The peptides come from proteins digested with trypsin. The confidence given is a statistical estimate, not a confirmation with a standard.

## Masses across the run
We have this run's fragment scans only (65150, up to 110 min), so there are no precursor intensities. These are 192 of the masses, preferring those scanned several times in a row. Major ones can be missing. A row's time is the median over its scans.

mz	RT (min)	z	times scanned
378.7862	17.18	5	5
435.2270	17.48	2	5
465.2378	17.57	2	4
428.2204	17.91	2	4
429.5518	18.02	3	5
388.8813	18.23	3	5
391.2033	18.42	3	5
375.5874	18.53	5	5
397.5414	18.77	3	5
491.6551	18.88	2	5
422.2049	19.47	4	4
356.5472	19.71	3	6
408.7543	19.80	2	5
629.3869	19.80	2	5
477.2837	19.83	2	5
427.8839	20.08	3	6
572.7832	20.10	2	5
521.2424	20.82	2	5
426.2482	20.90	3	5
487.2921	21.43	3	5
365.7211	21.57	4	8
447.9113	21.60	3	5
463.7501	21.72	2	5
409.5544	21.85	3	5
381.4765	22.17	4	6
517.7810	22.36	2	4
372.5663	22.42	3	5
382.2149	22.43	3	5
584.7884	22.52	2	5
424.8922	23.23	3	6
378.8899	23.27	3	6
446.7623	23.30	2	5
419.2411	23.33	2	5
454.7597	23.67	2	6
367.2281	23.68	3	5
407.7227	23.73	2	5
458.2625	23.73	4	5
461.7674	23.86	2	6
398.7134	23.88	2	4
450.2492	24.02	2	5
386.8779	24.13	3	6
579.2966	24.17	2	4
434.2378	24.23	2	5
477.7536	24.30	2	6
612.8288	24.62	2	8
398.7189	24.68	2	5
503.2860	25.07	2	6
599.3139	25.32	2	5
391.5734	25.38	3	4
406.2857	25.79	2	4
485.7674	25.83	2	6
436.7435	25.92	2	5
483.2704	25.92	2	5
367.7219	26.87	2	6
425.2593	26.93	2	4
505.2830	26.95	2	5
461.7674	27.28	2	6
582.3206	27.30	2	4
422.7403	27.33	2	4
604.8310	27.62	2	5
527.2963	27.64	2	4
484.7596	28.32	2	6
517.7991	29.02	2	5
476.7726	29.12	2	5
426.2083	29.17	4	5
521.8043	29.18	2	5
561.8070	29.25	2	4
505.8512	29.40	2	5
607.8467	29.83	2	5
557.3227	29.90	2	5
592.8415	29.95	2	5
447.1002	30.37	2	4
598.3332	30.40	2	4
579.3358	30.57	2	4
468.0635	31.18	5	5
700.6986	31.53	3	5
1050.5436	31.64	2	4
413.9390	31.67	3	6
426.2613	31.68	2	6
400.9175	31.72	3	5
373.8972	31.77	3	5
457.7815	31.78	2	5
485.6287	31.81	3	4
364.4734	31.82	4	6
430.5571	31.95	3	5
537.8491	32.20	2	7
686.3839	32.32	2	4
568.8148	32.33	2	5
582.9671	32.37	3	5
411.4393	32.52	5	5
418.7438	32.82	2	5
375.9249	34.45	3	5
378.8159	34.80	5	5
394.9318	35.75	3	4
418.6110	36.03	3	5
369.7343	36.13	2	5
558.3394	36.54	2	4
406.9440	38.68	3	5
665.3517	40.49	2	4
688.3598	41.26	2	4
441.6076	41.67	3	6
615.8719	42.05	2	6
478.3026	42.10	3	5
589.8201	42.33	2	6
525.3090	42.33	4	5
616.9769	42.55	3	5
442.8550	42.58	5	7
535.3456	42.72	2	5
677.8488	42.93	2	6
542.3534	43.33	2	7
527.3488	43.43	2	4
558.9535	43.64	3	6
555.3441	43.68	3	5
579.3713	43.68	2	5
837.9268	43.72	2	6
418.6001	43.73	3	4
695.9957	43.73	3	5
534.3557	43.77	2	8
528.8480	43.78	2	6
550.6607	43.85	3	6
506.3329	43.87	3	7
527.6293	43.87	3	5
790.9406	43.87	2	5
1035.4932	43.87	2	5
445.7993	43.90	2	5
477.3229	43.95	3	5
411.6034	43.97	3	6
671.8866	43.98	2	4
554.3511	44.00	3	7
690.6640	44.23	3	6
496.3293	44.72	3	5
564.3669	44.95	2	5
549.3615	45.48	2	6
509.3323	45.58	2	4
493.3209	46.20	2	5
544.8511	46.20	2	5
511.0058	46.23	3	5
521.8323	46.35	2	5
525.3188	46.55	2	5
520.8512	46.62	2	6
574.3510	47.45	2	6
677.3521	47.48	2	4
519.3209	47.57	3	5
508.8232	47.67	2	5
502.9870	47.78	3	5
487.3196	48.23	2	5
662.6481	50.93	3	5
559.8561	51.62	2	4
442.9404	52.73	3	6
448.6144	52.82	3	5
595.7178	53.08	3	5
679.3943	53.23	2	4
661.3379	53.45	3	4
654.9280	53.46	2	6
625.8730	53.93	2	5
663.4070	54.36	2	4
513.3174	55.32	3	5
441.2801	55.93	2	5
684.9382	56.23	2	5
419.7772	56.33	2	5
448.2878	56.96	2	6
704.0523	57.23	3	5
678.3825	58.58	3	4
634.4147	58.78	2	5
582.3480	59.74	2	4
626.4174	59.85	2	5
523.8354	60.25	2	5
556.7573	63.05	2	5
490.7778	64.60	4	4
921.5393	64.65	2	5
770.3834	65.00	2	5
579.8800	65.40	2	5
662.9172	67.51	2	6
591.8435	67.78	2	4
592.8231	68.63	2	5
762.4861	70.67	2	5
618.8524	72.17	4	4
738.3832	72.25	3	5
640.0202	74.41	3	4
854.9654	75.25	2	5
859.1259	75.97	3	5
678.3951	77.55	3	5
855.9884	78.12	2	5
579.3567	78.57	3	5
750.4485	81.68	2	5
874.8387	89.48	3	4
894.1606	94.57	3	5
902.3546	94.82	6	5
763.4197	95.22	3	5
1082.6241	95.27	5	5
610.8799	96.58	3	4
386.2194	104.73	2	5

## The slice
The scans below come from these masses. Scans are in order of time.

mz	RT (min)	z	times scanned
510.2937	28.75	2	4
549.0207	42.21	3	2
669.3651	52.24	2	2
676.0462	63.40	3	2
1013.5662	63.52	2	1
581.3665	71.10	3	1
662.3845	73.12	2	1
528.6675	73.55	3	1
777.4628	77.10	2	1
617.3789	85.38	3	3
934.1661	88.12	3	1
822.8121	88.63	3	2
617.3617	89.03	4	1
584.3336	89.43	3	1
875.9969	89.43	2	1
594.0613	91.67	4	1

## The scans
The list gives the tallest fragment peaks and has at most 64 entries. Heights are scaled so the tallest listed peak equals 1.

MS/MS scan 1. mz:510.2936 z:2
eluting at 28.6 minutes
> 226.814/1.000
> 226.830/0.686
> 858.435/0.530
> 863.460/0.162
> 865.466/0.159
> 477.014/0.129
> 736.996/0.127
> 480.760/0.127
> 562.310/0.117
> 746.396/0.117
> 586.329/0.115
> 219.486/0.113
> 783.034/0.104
Peaks accounted for: no ion series assigned
Peptide matches: unidentified

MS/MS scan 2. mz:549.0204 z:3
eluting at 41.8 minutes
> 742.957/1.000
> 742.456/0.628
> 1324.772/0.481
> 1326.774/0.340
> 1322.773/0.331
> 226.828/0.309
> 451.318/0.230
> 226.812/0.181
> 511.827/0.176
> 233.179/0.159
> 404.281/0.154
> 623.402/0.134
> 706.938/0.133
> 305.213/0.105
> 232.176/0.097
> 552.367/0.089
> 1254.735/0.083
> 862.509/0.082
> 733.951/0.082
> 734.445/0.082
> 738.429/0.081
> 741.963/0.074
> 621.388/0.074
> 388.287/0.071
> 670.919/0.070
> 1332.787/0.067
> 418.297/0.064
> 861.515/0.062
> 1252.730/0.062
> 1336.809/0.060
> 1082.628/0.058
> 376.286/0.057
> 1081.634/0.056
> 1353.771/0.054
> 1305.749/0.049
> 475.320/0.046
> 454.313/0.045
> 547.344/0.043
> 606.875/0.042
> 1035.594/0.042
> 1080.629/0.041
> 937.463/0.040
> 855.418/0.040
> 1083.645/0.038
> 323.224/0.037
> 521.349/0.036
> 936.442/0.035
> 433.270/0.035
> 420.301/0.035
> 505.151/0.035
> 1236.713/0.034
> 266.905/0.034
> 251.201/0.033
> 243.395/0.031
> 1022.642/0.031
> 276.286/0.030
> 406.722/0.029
Peaks accounted for: 451.318 [y1 +K(tmtpro)], 552.367 [y2 +T], 623.402 [y3 +A], 738.429 [y4 +D], 621.388 [y6^2 +AK(tmtpro)], 404.281 [b1 +(tmtpro)-V], 475.320 [b2 +A], 454.313 [b3^2 +K(tmtpro)], 1022.642 [b4 +D], 511.827 [b4^2], 547.344 [b5^2 +A], 376.286 [a1], 305.213 [tag ion]
Peptide matches:
1. (tmtpro)-VAK(tmtpro)DATK(tmtpro) [0.99]

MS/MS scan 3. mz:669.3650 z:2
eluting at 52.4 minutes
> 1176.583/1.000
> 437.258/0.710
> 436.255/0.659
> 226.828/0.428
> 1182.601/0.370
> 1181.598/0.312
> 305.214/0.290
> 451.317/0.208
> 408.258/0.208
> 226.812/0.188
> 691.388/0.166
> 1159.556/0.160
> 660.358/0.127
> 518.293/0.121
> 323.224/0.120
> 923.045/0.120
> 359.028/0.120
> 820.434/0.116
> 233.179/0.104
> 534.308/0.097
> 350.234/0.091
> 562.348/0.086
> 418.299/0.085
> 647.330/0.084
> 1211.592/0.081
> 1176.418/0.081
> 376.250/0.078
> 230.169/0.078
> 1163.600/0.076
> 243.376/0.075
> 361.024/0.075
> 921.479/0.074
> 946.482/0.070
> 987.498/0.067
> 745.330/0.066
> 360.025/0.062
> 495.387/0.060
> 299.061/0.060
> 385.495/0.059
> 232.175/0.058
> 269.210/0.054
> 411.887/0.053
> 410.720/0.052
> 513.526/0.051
Peaks accounted for: 518.293 [y4], 647.330 [y5 +E], 946.482 [y8 +GLE], 562.348 [b3 +(tmtpro)-SGL], 691.388 [b4 +E], 820.434 [b5 +E], 921.479 [b6 +T], 1163.600 [b8 +LE], 660.358 [precursor-18^2], 305.214 [tag ion]
Peptide matches:
1. (tmtpro)-SGLEETLER [0.90]

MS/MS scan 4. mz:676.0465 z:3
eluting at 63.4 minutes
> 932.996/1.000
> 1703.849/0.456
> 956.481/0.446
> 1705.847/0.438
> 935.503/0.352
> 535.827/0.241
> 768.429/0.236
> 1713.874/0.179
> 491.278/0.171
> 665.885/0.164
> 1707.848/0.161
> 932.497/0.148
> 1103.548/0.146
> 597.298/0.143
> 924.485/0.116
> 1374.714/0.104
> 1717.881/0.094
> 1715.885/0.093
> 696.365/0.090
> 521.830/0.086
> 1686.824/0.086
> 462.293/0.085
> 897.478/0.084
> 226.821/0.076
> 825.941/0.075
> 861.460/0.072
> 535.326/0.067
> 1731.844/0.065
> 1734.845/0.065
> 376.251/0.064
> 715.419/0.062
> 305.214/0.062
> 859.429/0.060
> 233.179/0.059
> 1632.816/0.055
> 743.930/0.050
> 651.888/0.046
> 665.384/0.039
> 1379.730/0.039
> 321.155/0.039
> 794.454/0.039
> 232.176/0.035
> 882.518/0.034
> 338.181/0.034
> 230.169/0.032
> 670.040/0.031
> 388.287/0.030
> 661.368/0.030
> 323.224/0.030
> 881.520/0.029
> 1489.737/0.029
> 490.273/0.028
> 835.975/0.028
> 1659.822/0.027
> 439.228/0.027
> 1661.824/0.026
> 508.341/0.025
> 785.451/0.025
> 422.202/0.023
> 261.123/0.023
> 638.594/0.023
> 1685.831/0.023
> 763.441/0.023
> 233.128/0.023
Peaks accounted for: 338.181 [y2 +YR], 439.228 [y3 +T], 597.298 [y5 +GT], 696.365 [y6 +V], 859.429 [y7 +Y], 956.481 [y8 +P], 1103.548 [y9 +F], 768.429 [y10^2 +K(tmtpro)], 825.941 [y11^2 +D], 376.251 [b1 +(tmtpro)-A], 491.278 [b2 +D], 462.293 [b3^2 +K(tmtpro)], 535.827 [b4^2 +F], 665.885 [b6^2 +PY], 715.419 [b7^2 +V], 743.930 [b8^2 +G], 794.454 [b9^2 +T], 321.155 [y2-17], 422.202 [y3-17], 785.451 [b9-18^2], 835.975 [b10-18^2], 670.040 [precursor-18^3], 305.214 [tag ion]
Peptide matches:
1. (tmtpro)-ADK(tmtpro)FPYVGTTYR [0.99]

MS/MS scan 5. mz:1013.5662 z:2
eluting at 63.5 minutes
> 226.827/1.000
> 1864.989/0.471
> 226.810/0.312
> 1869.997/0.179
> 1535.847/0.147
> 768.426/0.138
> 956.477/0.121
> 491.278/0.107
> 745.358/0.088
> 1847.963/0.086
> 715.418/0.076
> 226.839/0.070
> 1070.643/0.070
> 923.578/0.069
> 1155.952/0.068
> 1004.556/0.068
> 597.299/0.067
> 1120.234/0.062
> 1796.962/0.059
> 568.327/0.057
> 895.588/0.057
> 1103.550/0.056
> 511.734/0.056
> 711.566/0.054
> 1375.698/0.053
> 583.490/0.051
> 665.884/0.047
Same neutral mass as scan 4, at another charge and at about the same time. Recurring here: that scan's b2, b6^2, b7^2, y5, y8, y9 and y10^2.
Peaks accounted for: 597.299 [y5], 956.477 [y8 +PYV], 1103.550 [y9 +F], 1535.847 [y10 +K(tmtpro)], 768.426 [y10^2], 491.278 [b2 +(tmtpro)-AD], 923.578 [b3 +K(tmtpro)], 1070.643 [b4 +F], 665.884 [b6^2 +PY], 715.418 [b7^2 +V], 895.588 [a3], 1004.556 [precursor-18^2]
Peptide matches:
1. (tmtpro)-ADK(tmtpro)FPYVGTTYR [0.90]

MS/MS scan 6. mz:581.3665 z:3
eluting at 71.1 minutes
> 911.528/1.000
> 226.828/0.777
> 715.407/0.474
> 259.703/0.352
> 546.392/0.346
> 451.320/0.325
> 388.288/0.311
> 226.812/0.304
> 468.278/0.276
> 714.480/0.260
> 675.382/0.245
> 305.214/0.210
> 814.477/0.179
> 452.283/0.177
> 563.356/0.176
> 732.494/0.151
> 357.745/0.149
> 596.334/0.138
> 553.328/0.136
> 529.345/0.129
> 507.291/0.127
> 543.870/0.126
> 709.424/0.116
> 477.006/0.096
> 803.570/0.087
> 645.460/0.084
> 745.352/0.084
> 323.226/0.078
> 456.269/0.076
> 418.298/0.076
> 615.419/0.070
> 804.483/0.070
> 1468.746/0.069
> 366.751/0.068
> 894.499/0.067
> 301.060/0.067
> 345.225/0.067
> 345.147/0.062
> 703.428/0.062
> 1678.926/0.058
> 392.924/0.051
Peaks accounted for: 345.225 [y3 +LGR], 529.345 [y5 +AL], 715.407 [y7 +GE], 814.477 [y8 +V], 911.528 [y9 +P], 456.269 [y9^2], 546.392 [b2 +K(tmtpro)I], 645.460 [b3 +V], 732.494 [b4 +S], 366.751 [b4^2], 894.499 [y9-17], 714.480 [b4-18], 357.745 [b4-18^2], 305.214 [tag ion]
Peptide matches:
1. K(tmtpro)IVSVPVGEALLGR [0.90]
2. (tmtpro)-KIVSVPVGEALLGR [0.05]

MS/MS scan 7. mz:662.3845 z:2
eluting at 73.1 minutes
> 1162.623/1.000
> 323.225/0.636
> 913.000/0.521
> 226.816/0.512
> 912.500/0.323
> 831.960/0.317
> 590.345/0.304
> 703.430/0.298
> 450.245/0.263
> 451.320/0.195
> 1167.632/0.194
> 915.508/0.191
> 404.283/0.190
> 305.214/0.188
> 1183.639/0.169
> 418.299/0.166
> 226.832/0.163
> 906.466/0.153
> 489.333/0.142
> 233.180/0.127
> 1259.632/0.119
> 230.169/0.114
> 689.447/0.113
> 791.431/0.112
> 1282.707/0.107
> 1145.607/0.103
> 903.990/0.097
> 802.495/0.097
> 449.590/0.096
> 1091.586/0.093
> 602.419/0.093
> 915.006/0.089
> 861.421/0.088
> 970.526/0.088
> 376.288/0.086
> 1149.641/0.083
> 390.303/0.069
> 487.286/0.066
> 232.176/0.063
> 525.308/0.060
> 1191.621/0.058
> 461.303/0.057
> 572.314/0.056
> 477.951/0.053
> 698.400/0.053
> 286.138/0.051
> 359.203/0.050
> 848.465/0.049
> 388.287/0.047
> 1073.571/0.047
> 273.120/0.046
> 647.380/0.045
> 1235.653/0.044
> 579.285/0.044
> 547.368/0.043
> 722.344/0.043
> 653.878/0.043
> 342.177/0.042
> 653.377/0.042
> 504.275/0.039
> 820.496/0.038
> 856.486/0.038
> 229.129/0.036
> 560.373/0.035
Peaks accounted for: 504.275 [y4], 722.344 [y6 +SM], 906.466 [y8 +AL], 418.299 [b1 +(tmtpro)-L], 489.333 [b2 +A], 602.419 [b3 +L], 689.447 [b4 +S], 820.496 [b5 +M], 1149.641 [b8 +TID], 273.120 [y2-17], 390.303 [a1], 653.377 [precursor-18^2], 305.214 [tag ion], 653.878 [precursor-18^2+i]
Peptide matches:
1. (tmtpro)-LALSMTIDR [0.90]

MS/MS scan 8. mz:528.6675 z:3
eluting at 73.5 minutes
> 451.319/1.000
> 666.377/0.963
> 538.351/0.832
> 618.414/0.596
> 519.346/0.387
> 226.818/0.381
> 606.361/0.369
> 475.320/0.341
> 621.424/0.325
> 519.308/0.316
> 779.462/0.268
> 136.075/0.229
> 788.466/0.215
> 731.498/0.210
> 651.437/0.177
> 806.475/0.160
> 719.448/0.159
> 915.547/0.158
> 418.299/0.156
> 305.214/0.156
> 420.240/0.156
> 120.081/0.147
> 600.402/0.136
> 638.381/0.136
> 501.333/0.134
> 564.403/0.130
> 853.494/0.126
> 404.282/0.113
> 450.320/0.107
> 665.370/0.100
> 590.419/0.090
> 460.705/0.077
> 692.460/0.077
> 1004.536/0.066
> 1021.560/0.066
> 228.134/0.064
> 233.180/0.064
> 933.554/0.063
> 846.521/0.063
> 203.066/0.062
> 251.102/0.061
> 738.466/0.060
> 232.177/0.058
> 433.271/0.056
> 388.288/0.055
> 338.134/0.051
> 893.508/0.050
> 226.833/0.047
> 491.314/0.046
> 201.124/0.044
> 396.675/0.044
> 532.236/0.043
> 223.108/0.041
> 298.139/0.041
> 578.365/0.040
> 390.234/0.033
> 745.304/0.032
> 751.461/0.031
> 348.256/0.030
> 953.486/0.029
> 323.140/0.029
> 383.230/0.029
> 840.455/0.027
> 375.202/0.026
Peaks accounted for: 451.319 [y1 +K(tmtpro)], 538.351 [y2 +S], 651.437 [y3 +L], 738.466 [y4 +S], 853.494 [y5 +D], 418.299 [b1 +(tmtpro)-L], 519.346 [b2 +T], 618.414 [b3 +V], 731.498 [b4 +L], 846.521 [b5 +D], 933.554 [b6 +S], 501.333 [b2-18], 600.402 [b3-18], 915.547 [b6-18], 590.419 [a3], 201.124 [int TV], 203.066 [int DS], 305.214 [tag ion]
Peptide matches:
1. (tmtpro)-LTVLDSLSK(tmtpro) [0.99]
Further peaks fit a co-eluting peptide: (tmtpro)-DVFINAGIK(tmtpro), 3+, precursor 528.99. Ions: 519.308 [b2], 564.403 [y2], 621.424 [y3], 666.377 [b3], 692.460 [y4], 779.462 [b4], 893.508 [b5], 1021.560 [b7]

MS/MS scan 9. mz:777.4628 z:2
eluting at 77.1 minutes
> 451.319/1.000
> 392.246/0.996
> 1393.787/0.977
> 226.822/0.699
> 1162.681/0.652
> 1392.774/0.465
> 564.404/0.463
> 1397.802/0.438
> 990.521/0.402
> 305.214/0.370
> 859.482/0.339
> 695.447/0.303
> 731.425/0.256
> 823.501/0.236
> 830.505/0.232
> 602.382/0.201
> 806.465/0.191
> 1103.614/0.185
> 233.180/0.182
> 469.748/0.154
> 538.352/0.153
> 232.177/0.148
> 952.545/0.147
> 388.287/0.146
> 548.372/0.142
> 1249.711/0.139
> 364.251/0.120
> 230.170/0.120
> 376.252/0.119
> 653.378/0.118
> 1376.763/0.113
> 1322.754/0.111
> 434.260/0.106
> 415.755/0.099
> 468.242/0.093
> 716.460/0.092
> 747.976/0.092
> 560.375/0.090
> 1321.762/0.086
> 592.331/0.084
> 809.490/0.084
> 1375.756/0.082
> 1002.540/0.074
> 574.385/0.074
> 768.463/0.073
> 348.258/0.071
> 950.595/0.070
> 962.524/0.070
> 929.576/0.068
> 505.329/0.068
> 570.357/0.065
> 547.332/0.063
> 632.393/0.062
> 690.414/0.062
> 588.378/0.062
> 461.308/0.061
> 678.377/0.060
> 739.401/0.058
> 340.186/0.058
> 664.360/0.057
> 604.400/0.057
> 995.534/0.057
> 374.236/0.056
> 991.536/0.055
Peaks accounted for: 451.319 [y1 +K(tmtpro)], 564.404 [y2 +L], 695.447 [y3 +M], 823.501 [y4 +Q], 952.545 [y5 +E], 1162.681 [y7 +PL], 392.246 [b1 +(tmtpro)-S], 602.382 [b3 +PL], 731.425 [b4 +E], 859.482 [b5 +Q], 990.521 [b6 +M], 1103.614 [b7 +L], 364.251 [a1], 461.308 [a2], 574.385 [a3], 962.524 [a6], 768.463 [precursor-18^2], 340.186 [int PLE], 468.242 [int PLEQ], 305.214 [tag ion]
Peptide matches:
1. (tmtpro)-SPLEQMLK(tmtpro) [0.99]

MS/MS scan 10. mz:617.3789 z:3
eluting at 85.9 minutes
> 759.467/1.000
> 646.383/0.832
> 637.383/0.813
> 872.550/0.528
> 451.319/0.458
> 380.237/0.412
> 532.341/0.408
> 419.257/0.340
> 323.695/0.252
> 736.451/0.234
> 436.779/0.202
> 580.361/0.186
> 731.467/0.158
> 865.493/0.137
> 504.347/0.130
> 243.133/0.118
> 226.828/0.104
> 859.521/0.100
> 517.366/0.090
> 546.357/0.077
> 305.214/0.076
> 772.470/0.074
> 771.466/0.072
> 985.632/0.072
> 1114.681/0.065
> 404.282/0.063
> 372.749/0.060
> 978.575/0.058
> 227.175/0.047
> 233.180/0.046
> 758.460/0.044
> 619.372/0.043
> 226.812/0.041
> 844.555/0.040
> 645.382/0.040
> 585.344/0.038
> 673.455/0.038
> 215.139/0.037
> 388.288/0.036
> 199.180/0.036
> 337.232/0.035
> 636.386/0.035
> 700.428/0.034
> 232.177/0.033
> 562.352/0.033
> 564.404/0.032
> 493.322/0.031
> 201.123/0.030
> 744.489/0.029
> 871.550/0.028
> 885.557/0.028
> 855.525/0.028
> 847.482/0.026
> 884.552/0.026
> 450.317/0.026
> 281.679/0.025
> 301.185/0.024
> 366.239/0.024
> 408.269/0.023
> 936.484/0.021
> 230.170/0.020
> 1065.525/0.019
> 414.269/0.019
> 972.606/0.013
Peaks accounted for: 451.319 [y1 +K(tmtpro)], 580.361 [y2 +E], 637.383 [y3 +G], 736.451 [y4 +V], 865.493 [y5 +E], 978.575 [y6 +L], 419.257 [b1 +(tmtpro)-N], 532.341 [b2 +L], 646.383 [b3 +N], 759.467 [b4 +L], 872.550 [b5 +L], 985.632 [b6 +L], 1114.681 [b7 +E], 562.352 [y2-18], 281.679 [y2-18^2], 619.372 [y3-18], 847.482 [y5-18], 855.525 [b5-17], 504.347 [a2], 731.467 [a4], 844.555 [a5], 199.180 [int LL-28], 215.139 [int LE-28], 227.175 [int LL], 243.133 [int LE], 305.214 [tag ion]
Peptide matches:
1. (tmtpro)-NLNLLLEVGEK(tmtpro) [0.99]

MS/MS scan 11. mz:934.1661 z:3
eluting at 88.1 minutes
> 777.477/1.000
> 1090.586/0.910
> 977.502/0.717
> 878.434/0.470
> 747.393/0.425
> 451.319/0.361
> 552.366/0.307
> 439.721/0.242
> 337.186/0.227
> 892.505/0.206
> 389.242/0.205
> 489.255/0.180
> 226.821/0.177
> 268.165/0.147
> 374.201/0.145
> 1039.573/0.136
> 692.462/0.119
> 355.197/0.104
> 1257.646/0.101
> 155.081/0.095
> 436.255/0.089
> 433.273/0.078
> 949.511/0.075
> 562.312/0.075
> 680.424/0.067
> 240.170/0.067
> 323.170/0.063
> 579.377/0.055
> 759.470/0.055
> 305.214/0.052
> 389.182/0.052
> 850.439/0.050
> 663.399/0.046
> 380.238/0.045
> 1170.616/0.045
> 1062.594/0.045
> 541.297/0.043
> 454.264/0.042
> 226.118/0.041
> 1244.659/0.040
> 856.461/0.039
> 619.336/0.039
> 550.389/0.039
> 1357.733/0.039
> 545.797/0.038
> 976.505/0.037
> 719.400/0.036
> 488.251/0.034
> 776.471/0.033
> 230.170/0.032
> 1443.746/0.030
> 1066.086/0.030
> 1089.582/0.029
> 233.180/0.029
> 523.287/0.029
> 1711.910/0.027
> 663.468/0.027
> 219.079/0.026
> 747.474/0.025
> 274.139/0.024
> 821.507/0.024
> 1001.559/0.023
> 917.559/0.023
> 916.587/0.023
Peaks accounted for: 451.319 [y1 +K(tmtpro)], 552.366 [y2 +T], 680.424 [y3 +Q], 777.477 [y4 +P], 389.242 [y4^2], 892.505 [y5 +D], 1039.573 [y6 +F], 1170.616 [y7 +M], 1257.646 [y8 +S], 1443.746 [y10 +SV], 433.273 [b1 +(tmtpro)-Q], 562.312 [b2 +E], 619.336 [b3 +G], 747.393 [b4 +Q], 878.434 [b5 +M], 977.502 [b6 +V], 1090.586 [b7 +L], 1244.659 [b9 +PG], 1357.733 [b10 +L], 663.399 [y3-17], 759.470 [y4-18], 380.238 [y4-18^2], 719.400 [a4], 850.439 [a5], 949.511 [a6], 1062.594 [a7], 155.081 [int PG], 219.079 [int SM], 226.118 [int PQ], 268.165 [int LPG], 274.139 [int SVS], 355.197 [int PGLS], 454.264 [int PGLSV], 541.297 [int PGLSVS], 305.214 [tag ion]
Peptide matches:
1. (tmtpro)-QEGQMVLPGLSVSMFDPQTK(tmtpro) [0.99]

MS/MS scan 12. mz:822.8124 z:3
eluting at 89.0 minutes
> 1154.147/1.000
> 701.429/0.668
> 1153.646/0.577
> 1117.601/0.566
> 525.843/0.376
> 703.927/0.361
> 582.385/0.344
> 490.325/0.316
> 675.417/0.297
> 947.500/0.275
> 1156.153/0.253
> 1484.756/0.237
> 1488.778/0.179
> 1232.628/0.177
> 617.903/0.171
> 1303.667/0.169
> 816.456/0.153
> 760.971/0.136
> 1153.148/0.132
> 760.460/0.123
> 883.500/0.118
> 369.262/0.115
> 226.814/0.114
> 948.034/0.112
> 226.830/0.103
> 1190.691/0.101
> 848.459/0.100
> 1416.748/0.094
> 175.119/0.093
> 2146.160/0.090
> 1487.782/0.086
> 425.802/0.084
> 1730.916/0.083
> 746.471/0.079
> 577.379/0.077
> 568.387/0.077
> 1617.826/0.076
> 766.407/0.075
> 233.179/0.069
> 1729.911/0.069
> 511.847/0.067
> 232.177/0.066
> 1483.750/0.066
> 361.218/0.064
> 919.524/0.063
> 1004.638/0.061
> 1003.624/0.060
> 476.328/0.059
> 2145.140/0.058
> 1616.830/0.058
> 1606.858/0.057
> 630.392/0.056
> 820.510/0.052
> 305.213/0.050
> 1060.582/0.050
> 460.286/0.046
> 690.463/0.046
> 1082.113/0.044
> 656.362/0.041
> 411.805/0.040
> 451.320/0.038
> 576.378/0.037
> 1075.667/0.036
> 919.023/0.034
Peaks accounted for: 175.119 [y1 +R], 361.218 [y3 +SV], 460.286 [y4 +V], 630.392 [y6 +GL], 701.429 [y7 +A], 816.456 [y8 +D], 947.500 [y9 +M], 1060.582 [y10 +I], 1117.601 [y11 +G], 1232.628 [y12 +D], 1303.667 [y13 +A], 1416.748 [y14 +L], 1487.782 [y15 +A], 1616.830 [y16 +E], 1729.911 [y17 +I], 369.262 [b1^2 +(tmtpro)-K(tmtpro)], 425.802 [b2^2 +I], 490.325 [b3^2 +E], 525.843 [b4^2 +A], 582.385 [b5^2 +L], 617.903 [b6^2 +A], 675.417 [b7^2 +D], 703.927 [b8^2 +G], 883.500 [b11^2 +IMD], 919.023 [b12^2 +A], 305.213 [tag ion], 919.524 [b12^2+i], 1617.826 [y16+i], 1730.916 [y17+i]
Peptide matches:
1. (tmtpro)-K(tmtpro)IEALADGIMDAGLVSVR [0.99]

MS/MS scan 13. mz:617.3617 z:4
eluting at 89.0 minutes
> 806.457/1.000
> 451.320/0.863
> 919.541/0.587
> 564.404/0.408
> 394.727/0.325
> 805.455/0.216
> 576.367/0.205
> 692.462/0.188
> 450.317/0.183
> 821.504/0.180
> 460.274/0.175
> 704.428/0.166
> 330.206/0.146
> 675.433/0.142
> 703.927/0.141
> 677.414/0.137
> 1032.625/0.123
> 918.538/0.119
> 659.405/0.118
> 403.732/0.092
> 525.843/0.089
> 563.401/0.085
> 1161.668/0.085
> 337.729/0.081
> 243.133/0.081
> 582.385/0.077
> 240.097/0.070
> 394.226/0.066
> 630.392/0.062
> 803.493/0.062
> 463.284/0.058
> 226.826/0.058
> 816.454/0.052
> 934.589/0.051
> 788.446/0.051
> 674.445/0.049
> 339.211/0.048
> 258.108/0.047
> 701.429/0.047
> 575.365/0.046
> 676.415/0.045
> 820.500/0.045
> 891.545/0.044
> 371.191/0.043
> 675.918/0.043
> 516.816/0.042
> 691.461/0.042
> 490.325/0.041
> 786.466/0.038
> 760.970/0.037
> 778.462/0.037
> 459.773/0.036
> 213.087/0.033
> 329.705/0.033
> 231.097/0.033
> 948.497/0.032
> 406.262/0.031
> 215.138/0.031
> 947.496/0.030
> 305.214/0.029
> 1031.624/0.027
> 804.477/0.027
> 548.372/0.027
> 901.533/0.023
The same neutral mass as scan 12, at another charge and at about the same time. The peaks in common include scan 12's b3^2, b4^2, b5^2, b8^2, y6, y7, y8 and y9.
Peaks accounted for: 630.392 [y6], 701.429 [y7 +A], 816.454 [y8 +D], 947.496 [y9 +M], 490.325 [b3^2 +(tmtpro)-K(tmtpro)IE], 525.843 [b4^2 +A], 582.385 [b5^2 +L], 703.927 [b8^2 +ADG], 305.214 [tag ion], 704.428 [b8^2+i], 948.497 [y9+i]
Peptide matches:
1. (tmtpro)-K(tmtpro)IEALADGIMDAGLVSVR [0.90]

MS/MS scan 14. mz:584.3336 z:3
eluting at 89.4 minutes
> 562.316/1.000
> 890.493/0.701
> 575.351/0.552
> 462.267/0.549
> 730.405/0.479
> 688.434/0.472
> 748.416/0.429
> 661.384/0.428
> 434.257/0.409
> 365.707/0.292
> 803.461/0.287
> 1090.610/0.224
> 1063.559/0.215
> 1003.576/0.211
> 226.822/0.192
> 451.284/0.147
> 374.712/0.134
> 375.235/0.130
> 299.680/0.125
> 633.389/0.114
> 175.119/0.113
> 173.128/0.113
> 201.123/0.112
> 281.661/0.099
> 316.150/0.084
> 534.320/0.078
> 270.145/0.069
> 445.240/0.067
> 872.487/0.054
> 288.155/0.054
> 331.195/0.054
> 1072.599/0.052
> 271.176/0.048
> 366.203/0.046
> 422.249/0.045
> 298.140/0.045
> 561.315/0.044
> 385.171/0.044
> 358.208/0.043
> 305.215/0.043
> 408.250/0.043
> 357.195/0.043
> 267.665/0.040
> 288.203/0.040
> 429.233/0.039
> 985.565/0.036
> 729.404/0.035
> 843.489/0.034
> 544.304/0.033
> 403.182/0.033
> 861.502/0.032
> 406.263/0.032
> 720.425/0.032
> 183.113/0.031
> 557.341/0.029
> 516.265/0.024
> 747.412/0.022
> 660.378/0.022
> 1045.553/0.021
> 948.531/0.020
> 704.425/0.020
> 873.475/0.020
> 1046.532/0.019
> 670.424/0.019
Peaks accounted for: 175.119 [y1 +R], 288.203 [y2 +L], 375.235 [y3 +S], 462.267 [y4 +S], 575.351 [y5 +L], 688.434 [y6 +L], 803.461 [y7 +D], 890.493 [y8 +S], 1003.576 [y9 +L], 1090.610 [y10 +S], 434.257 [b1 +(tmtpro)-E], 562.316 [b2 +Q], 661.384 [b3 +V], 748.416 [b4 +S], 861.502 [b5 +L], 948.531 [b6 +S], 1063.559 [b7 +D], 271.176 [y2-17], 358.208 [y3-17], 445.240 [y4-17], 557.341 [y5-18], 670.424 [y6-18], 872.487 [y8-18], 873.475 [y8-17], 985.565 [y9-18], 1072.599 [y10-18], 544.304 [b2-18], 730.405 [b4-18], 843.489 [b5-18], 1045.553 [b7-18], 1046.532 [b7-17], 406.263 [a1], 534.320 [a2], 633.389 [a3], 720.425 [a4], 173.128 [int SL-28], 183.113 [int SL-18], 201.123 [int SL], 270.145 [int SLS-18], 288.155 [int SLS], 298.140 [int LSD-18], 316.150 [int LSD], 403.182 [int SLSD], 429.233 [int LSDL], 305.215 [tag ion]
Peptide matches:
1. (tmtpro)-EQVSLSDLLSSLR [0.99]

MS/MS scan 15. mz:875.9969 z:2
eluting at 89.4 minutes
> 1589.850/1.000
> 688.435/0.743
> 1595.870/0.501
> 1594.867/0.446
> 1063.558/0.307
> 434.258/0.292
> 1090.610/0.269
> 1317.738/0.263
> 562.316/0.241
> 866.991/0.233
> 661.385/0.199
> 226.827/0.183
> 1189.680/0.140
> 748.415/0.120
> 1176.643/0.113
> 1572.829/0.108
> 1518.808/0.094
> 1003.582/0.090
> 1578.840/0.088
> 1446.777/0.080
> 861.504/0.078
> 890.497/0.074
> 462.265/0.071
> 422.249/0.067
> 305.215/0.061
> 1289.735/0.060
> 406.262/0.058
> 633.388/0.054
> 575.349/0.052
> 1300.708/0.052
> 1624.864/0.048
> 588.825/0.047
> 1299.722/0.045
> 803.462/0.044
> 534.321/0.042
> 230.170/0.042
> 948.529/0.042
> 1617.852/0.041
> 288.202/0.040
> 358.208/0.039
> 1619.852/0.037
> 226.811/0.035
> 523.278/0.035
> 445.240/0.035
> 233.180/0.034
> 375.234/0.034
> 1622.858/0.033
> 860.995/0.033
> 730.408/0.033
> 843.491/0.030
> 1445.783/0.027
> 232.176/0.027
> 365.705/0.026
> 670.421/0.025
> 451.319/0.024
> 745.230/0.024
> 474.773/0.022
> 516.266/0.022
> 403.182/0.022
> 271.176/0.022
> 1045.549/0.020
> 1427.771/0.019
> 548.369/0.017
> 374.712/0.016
Same neutral mass as scan 14, in a different charge state and at about the same time. The peaks in common include that scan's y3, y4, y5, y6, y7, y8, y9 and y10.
Peaks accounted for: 288.202 [y2 +LR], 375.234 [y3 +S], 462.265 [y4 +S], 575.349 [y5 +L], 688.435 [y6 +L], 803.462 [y7 +D], 890.497 [y8 +S], 1003.582 [y9 +L], 1090.610 [y10 +S], 1189.680 [y11 +V], 1317.738 [y12 +Q], 434.258 [b1 +(tmtpro)-E], 562.316 [b2 +Q], 661.385 [b3 +V], 748.415 [b4 +S], 861.504 [b5 +L], 948.529 [b6 +S], 1063.558 [b7 +D], 1176.643 [b8 +L], 1289.735 [b9 +L], 271.176 [y2-17], 358.208 [y3-17], 445.240 [y4-17], 670.421 [y6-18], 1299.722 [y12-18], 1300.708 [y12-17], 730.408 [b4-18], 843.491 [b5-18], 1045.549 [b7-18], 1445.783 [b11-18], 1446.777 [b11-17], 406.262 [a1], 534.321 [a2], 633.388 [a3], 866.991 [precursor-18^2], 403.182 [int SLSD], 305.215 [tag ion]
Peptide matches:
1. (tmtpro)-EQVSLSDLLSSLR [0.99]

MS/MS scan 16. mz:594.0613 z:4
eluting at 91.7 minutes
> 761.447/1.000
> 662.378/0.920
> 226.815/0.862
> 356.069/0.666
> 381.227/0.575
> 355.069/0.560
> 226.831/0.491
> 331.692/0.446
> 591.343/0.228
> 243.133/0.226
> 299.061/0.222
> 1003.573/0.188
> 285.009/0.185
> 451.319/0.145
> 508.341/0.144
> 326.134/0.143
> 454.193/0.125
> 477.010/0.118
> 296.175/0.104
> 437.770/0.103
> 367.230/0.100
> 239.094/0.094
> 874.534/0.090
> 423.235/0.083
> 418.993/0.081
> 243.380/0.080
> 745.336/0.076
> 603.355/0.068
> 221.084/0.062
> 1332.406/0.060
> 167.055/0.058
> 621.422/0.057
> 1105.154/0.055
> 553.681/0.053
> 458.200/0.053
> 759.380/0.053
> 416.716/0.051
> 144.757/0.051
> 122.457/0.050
Peaks accounted for: 451.319 [y1 +K(tmtpro)], 761.447 [y3 +FY], 381.227 [y3^2], 874.534 [y4 +I], 437.770 [y4^2], 1003.573 [y5 +E], 591.343 [b3 +(tmtpro)-TAN]
Peptide matches:
1. (tmtpro)-TANFGM(ox)LDQ(deam)AEIFYK(tmtpro) [0.35]

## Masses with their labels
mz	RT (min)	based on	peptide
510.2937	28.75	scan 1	unknown
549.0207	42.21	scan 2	(tmtpro)-VAK(tmtpro)DATK(tmtpro)
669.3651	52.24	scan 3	(tmtpro)-SGLEETLER
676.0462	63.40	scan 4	(tmtpro)-ADK(tmtpro)FPYVGTTYR
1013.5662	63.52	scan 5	(tmtpro)-ADK(tmtpro)FPYVGTTYR
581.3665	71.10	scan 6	K(tmtpro)IVSVPVGEALLGR (site uncertain)
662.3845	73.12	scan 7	(tmtpro)-LALSMTIDR
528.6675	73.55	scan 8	(tmtpro)-LTVLDSLSK(tmtpro)
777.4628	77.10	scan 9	(tmtpro)-SPLEQMLK(tmtpro)
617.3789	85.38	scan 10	(tmtpro)-NLNLLLEVGEK(tmtpro)
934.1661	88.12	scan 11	(tmtpro)-QEGQMVLPGLSVSMFDPQTK(tmtpro)
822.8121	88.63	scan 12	(tmtpro)-K(tmtpro)IEALADGIMDAGLVSVR
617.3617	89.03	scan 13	(tmtpro)-K(tmtpro)IEALADGIMDAGLVSVR
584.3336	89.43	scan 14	(tmtpro)-EQVSLSDLLSSLR
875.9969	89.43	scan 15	(tmtpro)-EQVSLSDLLSSLR
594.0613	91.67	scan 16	(tmtpro)-TANFGM(ox)LDQ(deam)AEIFYK(tmtpro) (only a guess)